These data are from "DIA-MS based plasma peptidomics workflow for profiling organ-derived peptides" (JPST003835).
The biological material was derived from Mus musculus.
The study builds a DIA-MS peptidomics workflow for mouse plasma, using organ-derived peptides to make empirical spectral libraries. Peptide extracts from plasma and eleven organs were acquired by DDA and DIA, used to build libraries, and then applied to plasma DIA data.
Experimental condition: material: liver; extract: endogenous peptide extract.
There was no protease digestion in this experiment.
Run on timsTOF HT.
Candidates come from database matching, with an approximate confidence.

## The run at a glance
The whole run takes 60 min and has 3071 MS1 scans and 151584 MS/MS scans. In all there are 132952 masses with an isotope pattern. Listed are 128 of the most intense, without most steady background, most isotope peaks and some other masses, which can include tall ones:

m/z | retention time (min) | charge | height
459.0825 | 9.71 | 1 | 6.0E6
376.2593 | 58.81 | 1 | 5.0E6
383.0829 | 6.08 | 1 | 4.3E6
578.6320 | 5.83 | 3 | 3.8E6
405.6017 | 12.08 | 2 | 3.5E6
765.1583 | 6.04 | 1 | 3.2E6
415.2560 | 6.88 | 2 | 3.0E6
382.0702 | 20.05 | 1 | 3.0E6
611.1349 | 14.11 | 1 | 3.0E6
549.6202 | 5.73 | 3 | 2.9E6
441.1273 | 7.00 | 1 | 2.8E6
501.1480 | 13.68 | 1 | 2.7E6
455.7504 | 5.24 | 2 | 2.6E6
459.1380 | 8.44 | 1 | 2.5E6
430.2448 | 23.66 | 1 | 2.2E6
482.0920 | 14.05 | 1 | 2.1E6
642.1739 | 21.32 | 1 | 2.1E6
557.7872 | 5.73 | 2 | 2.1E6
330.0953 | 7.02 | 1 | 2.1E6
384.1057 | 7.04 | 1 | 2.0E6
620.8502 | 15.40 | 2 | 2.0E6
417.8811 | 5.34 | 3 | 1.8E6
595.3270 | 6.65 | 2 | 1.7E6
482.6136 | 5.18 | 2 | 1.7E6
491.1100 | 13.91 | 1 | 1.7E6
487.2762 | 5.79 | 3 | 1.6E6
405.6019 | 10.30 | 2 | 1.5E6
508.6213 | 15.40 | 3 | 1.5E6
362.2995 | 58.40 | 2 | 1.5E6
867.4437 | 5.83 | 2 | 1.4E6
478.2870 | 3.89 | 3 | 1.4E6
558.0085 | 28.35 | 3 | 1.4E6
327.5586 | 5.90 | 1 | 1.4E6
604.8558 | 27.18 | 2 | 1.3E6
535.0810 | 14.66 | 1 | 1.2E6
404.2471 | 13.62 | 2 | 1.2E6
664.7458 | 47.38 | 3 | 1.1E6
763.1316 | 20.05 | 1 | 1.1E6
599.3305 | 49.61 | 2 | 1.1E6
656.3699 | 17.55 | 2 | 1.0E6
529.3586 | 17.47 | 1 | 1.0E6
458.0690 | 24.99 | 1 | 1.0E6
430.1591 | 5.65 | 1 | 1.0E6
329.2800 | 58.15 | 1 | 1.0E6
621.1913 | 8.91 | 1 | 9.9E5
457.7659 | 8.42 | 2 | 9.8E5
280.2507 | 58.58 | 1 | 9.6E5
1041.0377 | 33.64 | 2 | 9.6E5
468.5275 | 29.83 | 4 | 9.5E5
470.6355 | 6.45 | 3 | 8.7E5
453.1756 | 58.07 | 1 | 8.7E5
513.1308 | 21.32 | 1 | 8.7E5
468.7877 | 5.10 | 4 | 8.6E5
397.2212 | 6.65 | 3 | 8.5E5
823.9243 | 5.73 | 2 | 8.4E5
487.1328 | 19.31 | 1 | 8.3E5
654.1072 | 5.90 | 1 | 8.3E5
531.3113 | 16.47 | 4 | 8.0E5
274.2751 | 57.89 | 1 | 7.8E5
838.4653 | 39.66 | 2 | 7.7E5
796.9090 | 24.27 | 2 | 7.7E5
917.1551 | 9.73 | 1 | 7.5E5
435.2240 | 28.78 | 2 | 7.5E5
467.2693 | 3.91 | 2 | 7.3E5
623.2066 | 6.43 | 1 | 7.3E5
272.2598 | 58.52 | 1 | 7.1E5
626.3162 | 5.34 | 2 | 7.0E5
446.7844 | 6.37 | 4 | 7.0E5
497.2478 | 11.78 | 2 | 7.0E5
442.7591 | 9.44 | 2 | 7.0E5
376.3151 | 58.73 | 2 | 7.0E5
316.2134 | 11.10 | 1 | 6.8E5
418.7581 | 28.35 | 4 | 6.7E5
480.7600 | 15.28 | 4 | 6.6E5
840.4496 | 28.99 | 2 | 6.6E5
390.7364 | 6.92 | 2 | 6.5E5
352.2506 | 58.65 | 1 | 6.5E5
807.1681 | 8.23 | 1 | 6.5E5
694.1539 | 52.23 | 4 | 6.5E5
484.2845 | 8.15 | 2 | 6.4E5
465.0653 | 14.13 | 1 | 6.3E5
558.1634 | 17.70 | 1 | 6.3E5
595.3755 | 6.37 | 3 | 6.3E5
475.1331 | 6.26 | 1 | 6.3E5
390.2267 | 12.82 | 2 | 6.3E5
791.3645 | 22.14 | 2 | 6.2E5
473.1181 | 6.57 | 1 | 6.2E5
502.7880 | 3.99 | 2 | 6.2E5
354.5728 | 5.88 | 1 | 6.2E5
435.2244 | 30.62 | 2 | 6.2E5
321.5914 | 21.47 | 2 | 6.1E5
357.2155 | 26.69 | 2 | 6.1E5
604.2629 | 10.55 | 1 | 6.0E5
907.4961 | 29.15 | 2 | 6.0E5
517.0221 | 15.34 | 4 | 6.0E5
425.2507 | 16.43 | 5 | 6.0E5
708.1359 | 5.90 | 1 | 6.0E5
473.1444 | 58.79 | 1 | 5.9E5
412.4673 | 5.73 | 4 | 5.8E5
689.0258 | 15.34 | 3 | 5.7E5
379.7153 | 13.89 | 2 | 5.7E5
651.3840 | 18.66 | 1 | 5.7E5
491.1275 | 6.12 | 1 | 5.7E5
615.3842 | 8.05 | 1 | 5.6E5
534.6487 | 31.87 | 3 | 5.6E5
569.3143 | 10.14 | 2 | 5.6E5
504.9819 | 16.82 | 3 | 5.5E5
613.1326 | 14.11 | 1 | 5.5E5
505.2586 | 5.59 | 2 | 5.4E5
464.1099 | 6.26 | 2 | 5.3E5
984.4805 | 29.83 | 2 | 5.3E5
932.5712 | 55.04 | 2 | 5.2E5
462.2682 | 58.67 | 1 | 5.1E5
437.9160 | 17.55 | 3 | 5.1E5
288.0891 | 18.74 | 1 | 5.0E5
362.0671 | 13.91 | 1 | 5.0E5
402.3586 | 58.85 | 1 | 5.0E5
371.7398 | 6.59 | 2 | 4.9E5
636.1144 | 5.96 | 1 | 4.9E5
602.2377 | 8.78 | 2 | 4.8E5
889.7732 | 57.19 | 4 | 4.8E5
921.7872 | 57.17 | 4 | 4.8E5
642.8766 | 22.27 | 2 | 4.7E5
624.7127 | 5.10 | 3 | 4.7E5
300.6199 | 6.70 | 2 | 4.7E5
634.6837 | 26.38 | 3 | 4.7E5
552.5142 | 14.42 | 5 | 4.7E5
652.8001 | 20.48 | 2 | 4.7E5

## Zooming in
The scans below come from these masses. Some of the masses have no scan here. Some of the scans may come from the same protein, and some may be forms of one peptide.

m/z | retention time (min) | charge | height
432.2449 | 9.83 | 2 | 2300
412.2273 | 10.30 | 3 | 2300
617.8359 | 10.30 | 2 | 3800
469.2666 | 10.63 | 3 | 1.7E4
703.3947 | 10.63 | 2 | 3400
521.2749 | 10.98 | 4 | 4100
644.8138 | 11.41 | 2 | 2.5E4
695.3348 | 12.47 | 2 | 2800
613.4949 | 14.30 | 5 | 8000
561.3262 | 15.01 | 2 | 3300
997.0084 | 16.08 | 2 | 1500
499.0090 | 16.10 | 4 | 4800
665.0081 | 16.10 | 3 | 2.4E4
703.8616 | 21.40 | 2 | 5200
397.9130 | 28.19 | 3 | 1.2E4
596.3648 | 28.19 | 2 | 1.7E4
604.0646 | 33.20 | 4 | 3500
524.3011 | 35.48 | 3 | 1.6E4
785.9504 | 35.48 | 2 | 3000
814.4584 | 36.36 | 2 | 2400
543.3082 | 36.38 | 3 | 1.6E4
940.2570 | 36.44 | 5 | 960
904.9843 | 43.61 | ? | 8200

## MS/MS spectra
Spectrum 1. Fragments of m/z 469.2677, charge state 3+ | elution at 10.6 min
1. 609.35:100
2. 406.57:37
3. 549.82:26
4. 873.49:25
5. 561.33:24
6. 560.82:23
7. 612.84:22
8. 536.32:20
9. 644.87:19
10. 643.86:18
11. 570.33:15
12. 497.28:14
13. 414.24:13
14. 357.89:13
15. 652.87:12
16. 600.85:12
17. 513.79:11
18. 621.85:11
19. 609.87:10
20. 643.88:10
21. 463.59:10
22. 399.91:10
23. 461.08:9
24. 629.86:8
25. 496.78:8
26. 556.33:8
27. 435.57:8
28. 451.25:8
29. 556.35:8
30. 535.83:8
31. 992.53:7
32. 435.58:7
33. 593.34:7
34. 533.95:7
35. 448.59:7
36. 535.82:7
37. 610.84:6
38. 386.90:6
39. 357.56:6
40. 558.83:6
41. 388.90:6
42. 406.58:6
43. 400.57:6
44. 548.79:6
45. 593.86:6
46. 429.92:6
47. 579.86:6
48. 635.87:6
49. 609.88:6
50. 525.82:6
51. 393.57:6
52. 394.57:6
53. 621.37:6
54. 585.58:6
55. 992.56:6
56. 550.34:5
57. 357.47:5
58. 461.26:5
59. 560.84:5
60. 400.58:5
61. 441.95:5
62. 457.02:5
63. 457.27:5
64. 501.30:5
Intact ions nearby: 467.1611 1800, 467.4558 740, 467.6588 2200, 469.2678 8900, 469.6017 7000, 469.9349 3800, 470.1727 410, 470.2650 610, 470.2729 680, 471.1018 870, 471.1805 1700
Best match: TSPKGPSRKSLFT
ID confidence: almost certain, 99%
Protein: Microtubule-associated tumor suppressor 1 homolog (Mtus1, Q5HZI1)
Annotated peaks: 406.57 [y11+++], 414.24 [b4+], 435.58 [y12+++], 461.26 [b9-H2O++], 463.59 [parent-NH3+++], 496.78 [y9++], 513.79 [b10++], 560.82 [y10++], 561.33 [b11-H2O++], 570.33 [b11++], 600.85 [y11-NH3++], 609.35 [y11++], 643.86 [b12++], 652.87 [y12++], 992.56 [y9+]

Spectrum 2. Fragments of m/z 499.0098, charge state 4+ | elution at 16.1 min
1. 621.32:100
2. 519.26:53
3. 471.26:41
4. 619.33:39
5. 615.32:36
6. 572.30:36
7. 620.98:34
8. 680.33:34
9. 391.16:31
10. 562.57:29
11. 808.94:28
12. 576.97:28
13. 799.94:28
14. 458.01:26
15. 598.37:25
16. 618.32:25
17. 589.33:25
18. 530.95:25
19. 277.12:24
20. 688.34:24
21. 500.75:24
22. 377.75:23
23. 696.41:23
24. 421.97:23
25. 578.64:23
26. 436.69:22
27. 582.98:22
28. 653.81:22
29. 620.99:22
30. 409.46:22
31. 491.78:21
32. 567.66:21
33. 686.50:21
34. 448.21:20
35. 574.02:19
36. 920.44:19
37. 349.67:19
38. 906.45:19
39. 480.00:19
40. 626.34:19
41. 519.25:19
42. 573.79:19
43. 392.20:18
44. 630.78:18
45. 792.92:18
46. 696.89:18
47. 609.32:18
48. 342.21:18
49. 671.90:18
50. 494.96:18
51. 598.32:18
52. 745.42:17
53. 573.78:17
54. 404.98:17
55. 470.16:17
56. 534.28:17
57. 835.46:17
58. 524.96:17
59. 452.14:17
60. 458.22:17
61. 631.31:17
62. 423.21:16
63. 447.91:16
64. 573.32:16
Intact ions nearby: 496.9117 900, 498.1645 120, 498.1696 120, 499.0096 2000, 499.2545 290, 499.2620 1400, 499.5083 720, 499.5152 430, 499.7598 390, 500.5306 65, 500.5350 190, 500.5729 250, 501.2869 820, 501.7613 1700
Best match: FENKVPEKQKLFQEDN
ID confidence: highly likely, 90%
Protein: Cytochrome c oxidase subunit 7A2, mitochondrial (Cox7a2, P48771)
Annotated peaks: 277.12 [b2+], 349.67 [b6-NH3++], 391.16 [b3+], 519.26 [b4+], 618.32 [b5+], 620.99 [b15+++], 631.31 [y10-NH3++], 688.34 [y11++], 792.92 [y13-H2O++], 799.94 [b13-H2O++], 808.94 [b13++]

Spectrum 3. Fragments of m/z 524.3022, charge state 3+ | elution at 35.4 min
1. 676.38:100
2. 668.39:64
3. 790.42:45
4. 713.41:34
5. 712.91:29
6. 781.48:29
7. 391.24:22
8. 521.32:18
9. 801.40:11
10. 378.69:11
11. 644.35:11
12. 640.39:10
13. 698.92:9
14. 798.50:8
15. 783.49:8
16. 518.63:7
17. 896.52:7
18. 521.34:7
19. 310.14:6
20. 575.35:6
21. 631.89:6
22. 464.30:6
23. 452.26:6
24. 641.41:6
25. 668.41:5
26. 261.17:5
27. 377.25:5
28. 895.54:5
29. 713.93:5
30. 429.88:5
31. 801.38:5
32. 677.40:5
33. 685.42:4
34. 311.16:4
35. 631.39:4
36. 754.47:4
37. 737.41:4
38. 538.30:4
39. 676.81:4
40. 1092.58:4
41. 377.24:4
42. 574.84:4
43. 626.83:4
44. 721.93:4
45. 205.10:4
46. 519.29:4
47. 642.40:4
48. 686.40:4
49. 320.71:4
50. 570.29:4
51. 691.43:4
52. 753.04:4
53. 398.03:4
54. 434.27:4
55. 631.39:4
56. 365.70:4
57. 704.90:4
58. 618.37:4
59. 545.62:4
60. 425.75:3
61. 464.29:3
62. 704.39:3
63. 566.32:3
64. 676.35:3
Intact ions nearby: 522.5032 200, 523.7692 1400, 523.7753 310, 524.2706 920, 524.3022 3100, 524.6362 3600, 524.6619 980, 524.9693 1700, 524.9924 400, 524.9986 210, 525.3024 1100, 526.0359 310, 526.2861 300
Best match: RPPLGFLNPRLYQ
ID confidence: almost certain, 99%
Protein: Tripeptidyl-peptidase 1 (Tpp1, O89023)
Annotated peaks: 205.10 [int GF], 261.17 [b5++], 310.14 [y2+], 391.24 [b7++], 452.26 [y7++], 464.30 [b4+], 518.63 [parent-NH3+++], 521.32 [b5+], 566.32 [b10-NH3++], 574.84 [b10++], 631.39 [b11++], 640.39 [a6+], 668.39 [b6+], 676.38 [y5+], 704.39 [b12-NH3++], 712.91 [b12++], 713.41 [b12++ iso1], 781.48 [b7+], 790.42 [y6+]

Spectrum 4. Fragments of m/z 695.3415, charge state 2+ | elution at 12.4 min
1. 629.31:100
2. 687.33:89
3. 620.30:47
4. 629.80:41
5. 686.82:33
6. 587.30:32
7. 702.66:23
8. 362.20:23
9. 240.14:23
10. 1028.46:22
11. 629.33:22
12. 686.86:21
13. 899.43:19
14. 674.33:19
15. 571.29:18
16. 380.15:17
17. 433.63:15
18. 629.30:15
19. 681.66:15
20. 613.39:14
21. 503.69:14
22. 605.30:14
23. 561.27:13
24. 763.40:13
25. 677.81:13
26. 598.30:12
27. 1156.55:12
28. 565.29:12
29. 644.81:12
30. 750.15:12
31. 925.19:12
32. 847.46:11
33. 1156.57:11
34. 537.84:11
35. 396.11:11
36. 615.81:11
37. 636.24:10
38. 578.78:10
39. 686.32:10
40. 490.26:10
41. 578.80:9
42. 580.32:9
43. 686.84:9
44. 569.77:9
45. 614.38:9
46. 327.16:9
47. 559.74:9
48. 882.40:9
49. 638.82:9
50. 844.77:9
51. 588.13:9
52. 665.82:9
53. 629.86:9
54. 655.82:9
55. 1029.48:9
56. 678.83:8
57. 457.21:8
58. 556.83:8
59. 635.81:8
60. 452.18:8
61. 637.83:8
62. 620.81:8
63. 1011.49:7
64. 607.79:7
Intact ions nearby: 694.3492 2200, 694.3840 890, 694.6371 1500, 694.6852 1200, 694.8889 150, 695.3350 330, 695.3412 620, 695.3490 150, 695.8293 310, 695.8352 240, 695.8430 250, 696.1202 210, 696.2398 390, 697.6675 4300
Best match: TDYYRSLEKTN
ID confidence: almost certain, 99%
Protein: Bifunctional 3'-phosphoadenosine 5'-phosphosulfate synthase 2 (Papss2, O88428)
Annotated peaks: 362.20 [y3+], 380.15 [b3+], 569.77 [b9-H2O++], 578.78 [b9++], 587.30 [y9++], 620.30 [b10-H2O++], 629.31 [b10++], 635.81 [y10-H2O++], 644.81 [y10++], 674.33 [y6-NH3+], 686.32 [parent-H2O++], 686.82 [parent-NH3++], 847.46 [y7+], 882.40 [b7-NH3+], 899.43 [b7+], 1028.46 [b8+], 1156.57 [b9+]

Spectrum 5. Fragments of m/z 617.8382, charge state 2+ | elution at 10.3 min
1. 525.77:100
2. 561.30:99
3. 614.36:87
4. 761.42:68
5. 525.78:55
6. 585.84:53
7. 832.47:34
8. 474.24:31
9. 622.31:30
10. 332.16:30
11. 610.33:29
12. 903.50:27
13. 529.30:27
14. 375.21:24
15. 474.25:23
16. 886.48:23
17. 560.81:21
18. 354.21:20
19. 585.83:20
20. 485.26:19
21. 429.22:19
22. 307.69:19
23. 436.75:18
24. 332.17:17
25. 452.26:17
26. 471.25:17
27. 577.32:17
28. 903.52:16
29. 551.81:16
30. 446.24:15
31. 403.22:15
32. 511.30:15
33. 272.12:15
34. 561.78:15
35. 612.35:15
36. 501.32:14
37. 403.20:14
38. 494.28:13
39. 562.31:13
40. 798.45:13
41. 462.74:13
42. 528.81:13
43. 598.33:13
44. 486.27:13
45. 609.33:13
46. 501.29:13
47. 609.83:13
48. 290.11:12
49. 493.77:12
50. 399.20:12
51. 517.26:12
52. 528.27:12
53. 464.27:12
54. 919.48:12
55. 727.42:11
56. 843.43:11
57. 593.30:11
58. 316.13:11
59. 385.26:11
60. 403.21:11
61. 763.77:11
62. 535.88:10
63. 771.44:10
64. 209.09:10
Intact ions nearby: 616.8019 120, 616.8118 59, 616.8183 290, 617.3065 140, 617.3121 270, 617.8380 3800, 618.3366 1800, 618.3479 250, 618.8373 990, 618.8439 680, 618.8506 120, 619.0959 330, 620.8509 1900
Best match: LAM[+15.9949]AAFPKKQN
ID confidence: almost certain, 99%
Protein: Cytochrome c oxidase subunit 7A2, mitochondrial (Cox7a2, P48771)
Annotated peaks: 307.69 [y5++], 332.16 [b3+], 375.21 [a4+], 403.20 [b4+], 446.24 [a5+], 452.26 [y8++], 474.24 [b5+], 493.77 [y9-CH4SO++], 494.28 [y9-CH4SO++ iso1], 501.32 [int FPKK], 517.26 [y9-NH3++], 525.77 [y9++], 529.30 [y10-CH4SO++], 551.81 [b10++], 561.30 [y10++], 585.84 [parent-CH4SO++], 614.36 [y5+], 761.42 [y6+], 832.47 [y7+], 886.48 [y8-NH3+], 903.50 [y8+]

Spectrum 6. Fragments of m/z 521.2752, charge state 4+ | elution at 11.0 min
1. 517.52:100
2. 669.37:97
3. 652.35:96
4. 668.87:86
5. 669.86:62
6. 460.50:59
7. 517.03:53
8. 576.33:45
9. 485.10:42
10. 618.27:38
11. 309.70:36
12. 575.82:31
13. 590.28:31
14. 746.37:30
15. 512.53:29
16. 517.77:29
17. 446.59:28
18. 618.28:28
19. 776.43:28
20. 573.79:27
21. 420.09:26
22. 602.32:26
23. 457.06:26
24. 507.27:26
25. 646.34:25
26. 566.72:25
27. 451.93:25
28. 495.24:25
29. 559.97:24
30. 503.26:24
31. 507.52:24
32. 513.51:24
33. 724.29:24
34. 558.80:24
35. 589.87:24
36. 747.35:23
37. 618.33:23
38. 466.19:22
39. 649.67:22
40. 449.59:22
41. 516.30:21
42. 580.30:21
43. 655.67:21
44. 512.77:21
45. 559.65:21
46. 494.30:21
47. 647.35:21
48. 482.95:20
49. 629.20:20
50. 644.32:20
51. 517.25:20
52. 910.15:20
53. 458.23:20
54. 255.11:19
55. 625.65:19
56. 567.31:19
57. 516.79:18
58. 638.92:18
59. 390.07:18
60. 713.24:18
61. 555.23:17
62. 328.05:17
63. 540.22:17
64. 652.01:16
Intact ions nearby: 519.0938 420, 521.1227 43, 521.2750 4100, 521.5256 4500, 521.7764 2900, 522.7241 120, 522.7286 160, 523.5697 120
Best match: GADRMSKWTSKRGPRTFT
ID confidence: highly likely, 90%
Protein: Large ribosomal subunit protein mL41 (Mrpl41, Q9CQN7)
Annotated peaks: 507.27 [y4-NH3+], 516.30 [y9-H2O++], 516.79 [y9-NH3++], 517.03 [parent-NH3++++], 517.25 [b9++], 567.31 [y10-NH3++], 575.82 [y10++], 590.28 [a6+], 618.27 [b6+], 652.01 [y16+++], 668.87 [y11++], 669.37 [y11++ iso1], 746.37 [b7+], 776.43 [y13++]

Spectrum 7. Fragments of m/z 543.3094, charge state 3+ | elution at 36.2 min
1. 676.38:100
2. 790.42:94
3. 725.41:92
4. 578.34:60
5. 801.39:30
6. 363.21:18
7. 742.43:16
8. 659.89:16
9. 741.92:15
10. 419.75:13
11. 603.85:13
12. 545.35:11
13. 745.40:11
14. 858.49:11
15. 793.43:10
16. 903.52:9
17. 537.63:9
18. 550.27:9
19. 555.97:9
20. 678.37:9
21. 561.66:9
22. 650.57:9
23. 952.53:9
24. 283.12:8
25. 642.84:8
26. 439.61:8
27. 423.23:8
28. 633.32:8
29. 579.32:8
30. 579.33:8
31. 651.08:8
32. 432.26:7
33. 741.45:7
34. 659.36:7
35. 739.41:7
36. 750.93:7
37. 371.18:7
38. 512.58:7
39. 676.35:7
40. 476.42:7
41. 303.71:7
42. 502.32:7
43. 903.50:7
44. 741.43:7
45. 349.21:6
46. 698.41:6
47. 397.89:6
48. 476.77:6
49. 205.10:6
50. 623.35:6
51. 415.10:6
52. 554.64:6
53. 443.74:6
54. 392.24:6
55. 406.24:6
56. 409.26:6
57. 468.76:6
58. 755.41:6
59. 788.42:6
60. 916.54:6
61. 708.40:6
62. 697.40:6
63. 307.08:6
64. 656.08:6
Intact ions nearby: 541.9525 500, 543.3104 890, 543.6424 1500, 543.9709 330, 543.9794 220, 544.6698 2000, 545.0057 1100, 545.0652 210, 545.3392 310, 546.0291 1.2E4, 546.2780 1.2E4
Compared with scan 3, the neutral mass is about 57.02 Da heavier. Recurring here: scan 3's y5+ and y6+. Moved by the same mass, divided by the ion's charge: scan 3's b5+ to 578.34 (b6+ here), b6+ to 725.41 (b7+ here), b7++ to 419.75 (b8++ here), b11++ to 659.89 (b12++ here), b12++ to 741.43 (b13++ here).
Best match: GRPPLGFLNPRLYQ
ID confidence: almost certain, 99%
Protein: Tripeptidyl-peptidase 1 (Tpp1, O89023)
Annotated peaks: 363.21 [b7++], 419.75 [b8++], 423.23 [y3+], 443.74 [y7-NH3++], 476.77 [b9++], 537.63 [parent-NH3+++], 578.34 [b6+], 579.32 [y4+], 659.36 [y11++], 659.89 [b12++], 676.38 [y5+], 725.41 [b7+], 741.43 [b13++], 790.42 [y6+], 903.50 [y7+], 952.53 [b9+]

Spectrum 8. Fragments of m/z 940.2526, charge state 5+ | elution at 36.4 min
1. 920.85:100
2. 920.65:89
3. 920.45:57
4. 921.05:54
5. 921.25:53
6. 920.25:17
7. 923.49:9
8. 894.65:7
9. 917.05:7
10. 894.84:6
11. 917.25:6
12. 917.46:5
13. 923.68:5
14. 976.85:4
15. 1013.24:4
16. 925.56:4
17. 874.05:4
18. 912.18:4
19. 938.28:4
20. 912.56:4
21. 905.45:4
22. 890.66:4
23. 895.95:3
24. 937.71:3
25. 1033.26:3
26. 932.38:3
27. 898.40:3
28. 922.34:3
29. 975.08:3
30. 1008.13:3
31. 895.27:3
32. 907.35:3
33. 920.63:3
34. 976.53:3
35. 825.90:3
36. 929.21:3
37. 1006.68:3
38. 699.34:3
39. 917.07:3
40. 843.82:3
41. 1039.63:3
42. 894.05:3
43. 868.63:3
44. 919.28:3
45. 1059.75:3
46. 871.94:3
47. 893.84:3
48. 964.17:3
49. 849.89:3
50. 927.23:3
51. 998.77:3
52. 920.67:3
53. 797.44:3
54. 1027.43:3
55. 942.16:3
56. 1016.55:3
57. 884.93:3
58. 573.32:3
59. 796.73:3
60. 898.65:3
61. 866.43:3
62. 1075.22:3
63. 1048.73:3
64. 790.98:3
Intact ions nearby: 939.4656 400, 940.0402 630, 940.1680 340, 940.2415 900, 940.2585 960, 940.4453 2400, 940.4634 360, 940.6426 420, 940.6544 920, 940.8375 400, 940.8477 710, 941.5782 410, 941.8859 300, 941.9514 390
Best match: no reliable match

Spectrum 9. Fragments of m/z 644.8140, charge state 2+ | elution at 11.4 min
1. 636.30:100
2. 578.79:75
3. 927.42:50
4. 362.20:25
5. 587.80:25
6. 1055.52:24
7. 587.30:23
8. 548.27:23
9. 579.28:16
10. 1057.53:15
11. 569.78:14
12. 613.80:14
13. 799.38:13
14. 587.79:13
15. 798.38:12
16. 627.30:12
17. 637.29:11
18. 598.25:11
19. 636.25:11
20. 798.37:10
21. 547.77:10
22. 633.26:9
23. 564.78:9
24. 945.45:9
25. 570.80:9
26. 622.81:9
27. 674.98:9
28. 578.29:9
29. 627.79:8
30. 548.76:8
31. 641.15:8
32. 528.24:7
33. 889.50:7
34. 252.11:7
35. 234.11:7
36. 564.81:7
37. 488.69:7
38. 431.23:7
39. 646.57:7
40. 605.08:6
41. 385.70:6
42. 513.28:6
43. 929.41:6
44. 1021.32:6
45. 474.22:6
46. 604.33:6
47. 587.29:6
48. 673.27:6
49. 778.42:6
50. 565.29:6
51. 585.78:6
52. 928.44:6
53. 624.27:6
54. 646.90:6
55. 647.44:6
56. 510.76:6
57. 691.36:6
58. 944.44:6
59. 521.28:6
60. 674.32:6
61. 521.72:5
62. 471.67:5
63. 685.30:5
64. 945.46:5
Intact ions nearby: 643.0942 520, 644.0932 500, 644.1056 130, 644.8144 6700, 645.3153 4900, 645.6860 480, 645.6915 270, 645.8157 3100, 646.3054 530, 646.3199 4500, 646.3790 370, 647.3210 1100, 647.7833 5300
Compared with scan 4, this peptide measures about 101.06 Da lighter. Shared peaks include scan 4's y3+ and y9++. Moved by the same mass, divided by the ion's charge: scan 4's b7+ to 798.38 (b6+ here), b8+ to 927.42 (b7+ here), b9+ to 1055.52 (b8+ here), b10++ to 578.79 (b9++ here).
Best match: DYYRSLEKTN
ID confidence: almost certain, 99%
Protein: Bifunctional 3'-phosphoadenosine 5'-phosphosulfate synthase 2 (Papss2, O88428)
Annotated peaks: 234.11 [y2+], 362.20 [y3+], 474.22 [y4-NH3+], 569.78 [b9-H2O++], 578.29 [y9-H2O++], 578.79 [b9++], 587.30 [y9++], 587.80 [y9++ iso1], 598.25 [b4+], 604.33 [y5+], 636.30 [parent-NH3++], 674.32 [y6-NH3+], 685.30 [b5+], 691.36 [y6+], 798.38 [b6+], 927.42 [b7+], 1055.52 [b8+]

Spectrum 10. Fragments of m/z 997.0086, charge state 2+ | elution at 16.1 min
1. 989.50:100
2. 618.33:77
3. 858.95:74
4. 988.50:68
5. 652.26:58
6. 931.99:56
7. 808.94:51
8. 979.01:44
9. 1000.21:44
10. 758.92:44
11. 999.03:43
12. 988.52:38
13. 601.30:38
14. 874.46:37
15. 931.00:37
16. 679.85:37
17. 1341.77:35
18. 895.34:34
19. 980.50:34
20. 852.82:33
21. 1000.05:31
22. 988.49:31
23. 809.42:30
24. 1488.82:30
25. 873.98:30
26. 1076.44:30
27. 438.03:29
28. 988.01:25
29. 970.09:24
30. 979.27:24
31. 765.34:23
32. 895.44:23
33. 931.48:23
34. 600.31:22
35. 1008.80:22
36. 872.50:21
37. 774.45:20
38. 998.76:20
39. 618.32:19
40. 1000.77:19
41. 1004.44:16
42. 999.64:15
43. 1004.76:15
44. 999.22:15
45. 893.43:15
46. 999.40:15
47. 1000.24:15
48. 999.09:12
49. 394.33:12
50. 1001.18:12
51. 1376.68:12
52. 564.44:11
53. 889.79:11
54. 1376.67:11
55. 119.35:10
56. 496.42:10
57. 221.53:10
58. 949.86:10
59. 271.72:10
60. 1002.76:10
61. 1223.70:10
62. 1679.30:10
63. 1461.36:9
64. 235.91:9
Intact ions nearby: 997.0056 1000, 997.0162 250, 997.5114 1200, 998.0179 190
Best match: FENKVPEKQKLFQEDN
ID confidence: almost certain, 99%
Protein: Cytochrome c oxidase subunit 7A2, mitochondrial (Cox7a2, P48771)
Annotated peaks: 600.31 [b5-H2O+], 601.30 [b5-NH3+], 618.32 [b5+], 652.26 [y5+], 765.34 [y6+], 808.94 [b13++], 858.95 [y14++], 893.43 [y7+], 931.00 [b15++], 988.01 [parent-H2O++], 988.49 [parent-NH3++], 988.52 [parent-H2O++ iso1], 1341.77 [b11+], 1488.82 [b12+]

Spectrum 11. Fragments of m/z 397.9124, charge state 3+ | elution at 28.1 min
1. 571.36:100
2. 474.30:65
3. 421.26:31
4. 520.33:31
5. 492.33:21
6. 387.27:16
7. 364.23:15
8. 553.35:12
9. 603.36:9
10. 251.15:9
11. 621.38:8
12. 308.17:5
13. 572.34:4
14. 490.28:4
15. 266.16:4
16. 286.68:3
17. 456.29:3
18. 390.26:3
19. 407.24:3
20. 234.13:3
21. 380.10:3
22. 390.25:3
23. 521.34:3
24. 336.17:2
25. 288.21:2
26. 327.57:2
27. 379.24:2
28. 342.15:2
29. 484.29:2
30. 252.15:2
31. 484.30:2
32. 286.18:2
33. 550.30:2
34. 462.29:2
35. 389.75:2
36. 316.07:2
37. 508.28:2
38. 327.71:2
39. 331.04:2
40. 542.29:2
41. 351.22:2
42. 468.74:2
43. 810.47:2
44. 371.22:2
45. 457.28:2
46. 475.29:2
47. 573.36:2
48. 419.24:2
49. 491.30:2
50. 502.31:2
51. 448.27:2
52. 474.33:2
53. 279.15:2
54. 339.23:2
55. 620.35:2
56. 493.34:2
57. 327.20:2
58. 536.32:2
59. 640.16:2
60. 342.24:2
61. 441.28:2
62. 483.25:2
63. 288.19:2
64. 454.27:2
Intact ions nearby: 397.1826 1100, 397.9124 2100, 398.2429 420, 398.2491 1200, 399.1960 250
Best match: LHLGVTPSVLR
ID confidence: almost certain, 99%
Protein: Tripeptidyl-peptidase 1 (Tpp1, O89023)
Annotated peaks: 251.15 [b2+], 286.18 [y5++], 308.17 [int HLG], 327.71 [y6-H2O++], 364.23 [b3+], 387.27 [y3+], 421.26 [b4+], 456.29 [y4-H2O+], 457.28 [y4-NH3+], 462.29 [y9-H2O++], 474.30 [y4+], 492.33 [a5+], 502.31 [b5-H2O+], 520.33 [b5+], 553.35 [y5-H2O+], 571.36 [y5+], 603.36 [b6-H2O+], 621.38 [b6+]

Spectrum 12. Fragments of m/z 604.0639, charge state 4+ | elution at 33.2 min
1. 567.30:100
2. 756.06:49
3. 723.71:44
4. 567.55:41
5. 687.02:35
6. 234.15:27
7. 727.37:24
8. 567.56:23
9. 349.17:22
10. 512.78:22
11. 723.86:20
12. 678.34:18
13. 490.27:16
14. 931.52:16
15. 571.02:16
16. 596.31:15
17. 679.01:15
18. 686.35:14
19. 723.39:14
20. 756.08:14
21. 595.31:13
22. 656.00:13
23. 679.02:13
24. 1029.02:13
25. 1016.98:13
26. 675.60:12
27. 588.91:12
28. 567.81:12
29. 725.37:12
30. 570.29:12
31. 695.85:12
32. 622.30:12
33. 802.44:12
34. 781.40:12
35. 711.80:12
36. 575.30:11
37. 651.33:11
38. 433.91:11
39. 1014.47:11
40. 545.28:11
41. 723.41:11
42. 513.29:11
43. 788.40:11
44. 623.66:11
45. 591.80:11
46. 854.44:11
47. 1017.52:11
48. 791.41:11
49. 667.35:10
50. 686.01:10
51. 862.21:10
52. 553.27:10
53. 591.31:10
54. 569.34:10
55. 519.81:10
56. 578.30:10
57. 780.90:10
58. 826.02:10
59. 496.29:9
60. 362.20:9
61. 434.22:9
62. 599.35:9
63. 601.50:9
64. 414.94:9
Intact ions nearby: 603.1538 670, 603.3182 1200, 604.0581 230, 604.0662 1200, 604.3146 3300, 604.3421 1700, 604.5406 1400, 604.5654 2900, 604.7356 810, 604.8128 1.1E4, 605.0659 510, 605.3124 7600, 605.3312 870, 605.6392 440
Best match: FPLERPKSMSTDGLMKFVDSK
ID confidence: almost certain, 99%
Protein: Citrate synthase, mitochondrial (Cs, Q9CZU6)
Annotated peaks: 234.15 [y2+], 349.17 [y3+], 362.20 [y6++], 490.27 [int KFVD], 496.29 [int PLER], 512.78 [y9++], 567.30 [y20++++], 567.55 [y20++++ iso1], 570.29 [y10++], 578.30 [b10-H2O++], 595.31 [y5+], 656.00 [b17+++], 686.01 [y18+++], 686.35 [b12-H2O++], 723.39 [b6-NH3+], 723.41 [y6+], 723.71 [y19+++], 723.86 [b13++], 727.37 [b19+++], 756.06 [y20+++], 854.44 [y7+]

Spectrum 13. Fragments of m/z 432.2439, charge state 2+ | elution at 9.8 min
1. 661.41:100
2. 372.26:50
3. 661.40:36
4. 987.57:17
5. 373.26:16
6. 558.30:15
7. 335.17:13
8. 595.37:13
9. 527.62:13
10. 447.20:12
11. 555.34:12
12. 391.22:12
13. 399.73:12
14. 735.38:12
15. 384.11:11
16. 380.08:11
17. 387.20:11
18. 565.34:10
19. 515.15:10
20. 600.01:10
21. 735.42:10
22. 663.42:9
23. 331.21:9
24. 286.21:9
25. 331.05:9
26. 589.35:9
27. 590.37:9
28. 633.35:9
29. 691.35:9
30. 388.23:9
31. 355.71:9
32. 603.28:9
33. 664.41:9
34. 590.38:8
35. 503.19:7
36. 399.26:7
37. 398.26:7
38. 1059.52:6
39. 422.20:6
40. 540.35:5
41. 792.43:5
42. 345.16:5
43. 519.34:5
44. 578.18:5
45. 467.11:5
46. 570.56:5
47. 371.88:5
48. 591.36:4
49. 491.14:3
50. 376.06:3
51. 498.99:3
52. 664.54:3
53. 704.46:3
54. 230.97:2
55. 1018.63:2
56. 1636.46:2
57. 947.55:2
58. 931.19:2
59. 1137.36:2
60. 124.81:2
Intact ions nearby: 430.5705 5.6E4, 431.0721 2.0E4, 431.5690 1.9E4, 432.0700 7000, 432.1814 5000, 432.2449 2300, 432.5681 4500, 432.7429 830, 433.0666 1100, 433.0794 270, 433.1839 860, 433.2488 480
Best match: AMAAFPKK
ID confidence: almost certain, 99%
Protein: Cytochrome c oxidase subunit 7A2, mitochondrial (Cox7a2, P48771)
Annotated peaks: 331.21 [y6++], 345.16 [b4+], 372.26 [y3+], 519.34 [y4+], 590.37 [y5+], 661.40 [y6+], 792.43 [y7+]

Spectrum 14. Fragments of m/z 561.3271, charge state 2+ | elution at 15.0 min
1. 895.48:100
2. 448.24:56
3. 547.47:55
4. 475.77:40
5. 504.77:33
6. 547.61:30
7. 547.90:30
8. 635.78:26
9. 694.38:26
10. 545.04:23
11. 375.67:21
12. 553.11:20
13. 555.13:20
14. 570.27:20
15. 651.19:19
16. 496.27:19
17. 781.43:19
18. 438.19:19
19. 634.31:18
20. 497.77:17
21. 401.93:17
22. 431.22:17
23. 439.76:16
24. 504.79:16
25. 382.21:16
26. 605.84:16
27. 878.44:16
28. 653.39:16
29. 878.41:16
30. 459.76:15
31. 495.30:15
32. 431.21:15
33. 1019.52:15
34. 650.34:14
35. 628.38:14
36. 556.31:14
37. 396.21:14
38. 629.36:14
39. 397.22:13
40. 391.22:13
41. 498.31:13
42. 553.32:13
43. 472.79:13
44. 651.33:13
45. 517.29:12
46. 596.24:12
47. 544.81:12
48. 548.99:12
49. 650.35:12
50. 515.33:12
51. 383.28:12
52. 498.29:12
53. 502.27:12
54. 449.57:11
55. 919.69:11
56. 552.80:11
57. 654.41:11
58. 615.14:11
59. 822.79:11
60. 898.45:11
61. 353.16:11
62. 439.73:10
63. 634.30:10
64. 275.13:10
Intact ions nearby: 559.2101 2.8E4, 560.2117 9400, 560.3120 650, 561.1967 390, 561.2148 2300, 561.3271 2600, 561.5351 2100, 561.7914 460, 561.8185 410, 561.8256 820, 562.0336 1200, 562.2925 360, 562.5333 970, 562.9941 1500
Best match: LINEHRILN
ID confidence: almost certain, 99%
Protein: Tripeptidyl-peptidase 1 (Tpp1, O89023)
Annotated peaks: 382.21 [b6++], 383.28 [int RIL], 391.22 [y6++], 439.73 [y7-NH3++], 448.24 [y7++], 495.30 [b8++], 496.27 [y8-NH3++], 498.31 [y4-NH3+], 504.79 [y8++], 515.33 [y4+], 781.43 [y6+], 878.44 [y7-NH3+], 895.48 [y7+]

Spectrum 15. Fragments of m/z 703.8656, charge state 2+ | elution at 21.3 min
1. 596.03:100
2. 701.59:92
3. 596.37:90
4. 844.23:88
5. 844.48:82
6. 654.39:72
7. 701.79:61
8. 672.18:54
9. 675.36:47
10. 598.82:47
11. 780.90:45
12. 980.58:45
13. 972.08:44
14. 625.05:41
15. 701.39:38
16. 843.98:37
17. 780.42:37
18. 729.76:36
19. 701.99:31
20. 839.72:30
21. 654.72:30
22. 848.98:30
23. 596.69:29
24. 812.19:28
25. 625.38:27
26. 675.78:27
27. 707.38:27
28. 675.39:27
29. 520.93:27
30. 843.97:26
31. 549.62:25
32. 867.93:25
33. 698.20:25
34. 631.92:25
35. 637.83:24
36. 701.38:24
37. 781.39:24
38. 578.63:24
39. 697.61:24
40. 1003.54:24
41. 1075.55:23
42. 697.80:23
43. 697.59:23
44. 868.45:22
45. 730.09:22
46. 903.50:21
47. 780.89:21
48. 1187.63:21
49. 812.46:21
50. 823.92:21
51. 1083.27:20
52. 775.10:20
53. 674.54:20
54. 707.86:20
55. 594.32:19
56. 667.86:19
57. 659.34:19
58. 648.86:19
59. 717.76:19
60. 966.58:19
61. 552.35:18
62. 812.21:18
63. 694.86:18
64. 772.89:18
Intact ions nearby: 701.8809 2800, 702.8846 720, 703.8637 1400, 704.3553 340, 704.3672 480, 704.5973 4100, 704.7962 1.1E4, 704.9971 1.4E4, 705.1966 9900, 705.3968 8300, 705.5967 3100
Best match: ASASSTNLKDVLSN
ID confidence: highly likely, 90%
Protein: Citrate synthase, mitochondrial (Cs, Q9CZU6)
Annotated peaks: 594.32 [b12++], 637.83 [b13++], 659.34 [y13-H2O++], 675.36 [y6+], 694.86 [parent-H2O++], 1003.54 [y9+], 1187.63 [b12+]

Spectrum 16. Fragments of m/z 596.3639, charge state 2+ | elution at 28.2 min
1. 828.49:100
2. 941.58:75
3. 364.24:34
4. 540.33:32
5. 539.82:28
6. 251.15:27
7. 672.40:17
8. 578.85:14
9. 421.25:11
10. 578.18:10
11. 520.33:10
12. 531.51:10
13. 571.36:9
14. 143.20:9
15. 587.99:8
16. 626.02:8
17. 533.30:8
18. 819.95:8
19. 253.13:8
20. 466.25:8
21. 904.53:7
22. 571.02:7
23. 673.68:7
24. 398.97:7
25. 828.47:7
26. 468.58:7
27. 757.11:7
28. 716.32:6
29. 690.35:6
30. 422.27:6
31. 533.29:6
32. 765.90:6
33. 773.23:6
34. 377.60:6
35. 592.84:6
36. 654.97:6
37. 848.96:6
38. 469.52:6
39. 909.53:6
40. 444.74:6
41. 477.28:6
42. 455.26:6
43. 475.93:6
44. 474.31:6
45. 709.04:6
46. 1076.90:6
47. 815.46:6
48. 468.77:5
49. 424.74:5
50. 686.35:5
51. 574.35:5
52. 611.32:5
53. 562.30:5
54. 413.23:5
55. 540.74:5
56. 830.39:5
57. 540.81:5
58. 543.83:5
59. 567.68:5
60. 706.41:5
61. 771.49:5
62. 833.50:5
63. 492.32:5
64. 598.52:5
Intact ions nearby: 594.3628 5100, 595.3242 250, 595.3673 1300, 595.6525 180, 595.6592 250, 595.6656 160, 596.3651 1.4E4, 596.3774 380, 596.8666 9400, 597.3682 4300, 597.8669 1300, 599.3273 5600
Same neutral mass as scan 11, at another charge and at about the same time. The peaks in common include that scan's b2+, b3+, b4+, b5+, y4+ and y5+.
Best match: LHLGVTPSVLR
ID confidence: almost certain, 99%
Protein: Tripeptidyl-peptidase 1 (Tpp1, O89023)
Annotated peaks: 251.15 [b2+], 364.24 [b3+], 421.25 [b4+], 474.31 [y4+], 520.33 [b5+], 539.82 [y10++], 540.33 [y10++ iso1], 571.36 [y5+], 672.40 [y6+], 771.49 [y7+], 828.49 [y8+], 904.53 [b9+], 941.58 [y9+]

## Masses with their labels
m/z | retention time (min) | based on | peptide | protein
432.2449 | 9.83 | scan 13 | AMAAFPKK | Cox7a2
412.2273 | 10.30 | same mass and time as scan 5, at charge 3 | LAM[+15.9949]AAFPKKQN | Cox7a2
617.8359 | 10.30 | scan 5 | LAM[+15.9949]AAFPKKQN | Cox7a2
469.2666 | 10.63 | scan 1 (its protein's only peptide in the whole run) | TSPKGPSRKSLFT | Mtus1 (rests on one peptide)
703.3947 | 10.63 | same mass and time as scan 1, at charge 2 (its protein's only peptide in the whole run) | TSPKGPSRKSLFT | Mtus1 (rests on one peptide)
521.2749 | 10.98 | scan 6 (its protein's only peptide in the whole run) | GADRMSKWTSKRGPRTFT | Mrpl41 (rests on one peptide)
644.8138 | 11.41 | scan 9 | DYYRSLEKTN | Papss2
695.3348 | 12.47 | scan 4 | TDYYRSLEKTN | Papss2
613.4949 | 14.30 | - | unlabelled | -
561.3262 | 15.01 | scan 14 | LINEHRILN | Tpp1
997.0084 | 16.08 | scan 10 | FENKVPEKQKLFQEDN | Cox7a2
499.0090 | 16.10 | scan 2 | FENKVPEKQKLFQEDN | Cox7a2
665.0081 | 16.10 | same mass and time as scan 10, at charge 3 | FENKVPEKQKLFQEDN | Cox7a2
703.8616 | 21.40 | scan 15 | ASASSTNLKDVLSN | Cs
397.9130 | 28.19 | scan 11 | LHLGVTPSVLR | Tpp1
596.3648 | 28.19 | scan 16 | LHLGVTPSVLR | Tpp1
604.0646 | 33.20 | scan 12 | FPLERPKSMSTDGLMKFVDSK | Cs
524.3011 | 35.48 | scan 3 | RPPLGFLNPRLYQ | Tpp1
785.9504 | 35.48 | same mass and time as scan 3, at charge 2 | RPPLGFLNPRLYQ | Tpp1
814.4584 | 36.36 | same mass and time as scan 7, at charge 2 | GRPPLGFLNPRLYQ | Tpp1
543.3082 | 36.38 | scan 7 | GRPPLGFLNPRLYQ | Tpp1
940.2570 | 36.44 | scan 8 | unlabelled | -
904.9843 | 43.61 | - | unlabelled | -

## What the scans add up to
- Scans 2, 5, 10 and 13: 3 peptides of Cytochrome c oxidase subunit 7A2, mitochondrial (Cox7a2, P48771). These scans cover residues 24-39 and 73-83 of its 83 residues.
- Scans 3, 7, 11, 14 and 16: 4 peptides of Tripeptidyl-peptidase 1 (Tpp1, O89023). These scans cover residues 195-205 and 486-508 of its 562 residues.
- Scans 4 and 9: 2 peptides of Bifunctional 3'-phosphoadenosine 5'-phosphosulfate synthase 2 (Papss2, O88428). These scans cover residues 611-621 of its 621 residues.
- Scans 12 and 15: 2 peptides of Citrate synthase, mitochondrial (Cs, Q9CZU6). These scans cover residues 26-39 and 444-464 of its 464 residues.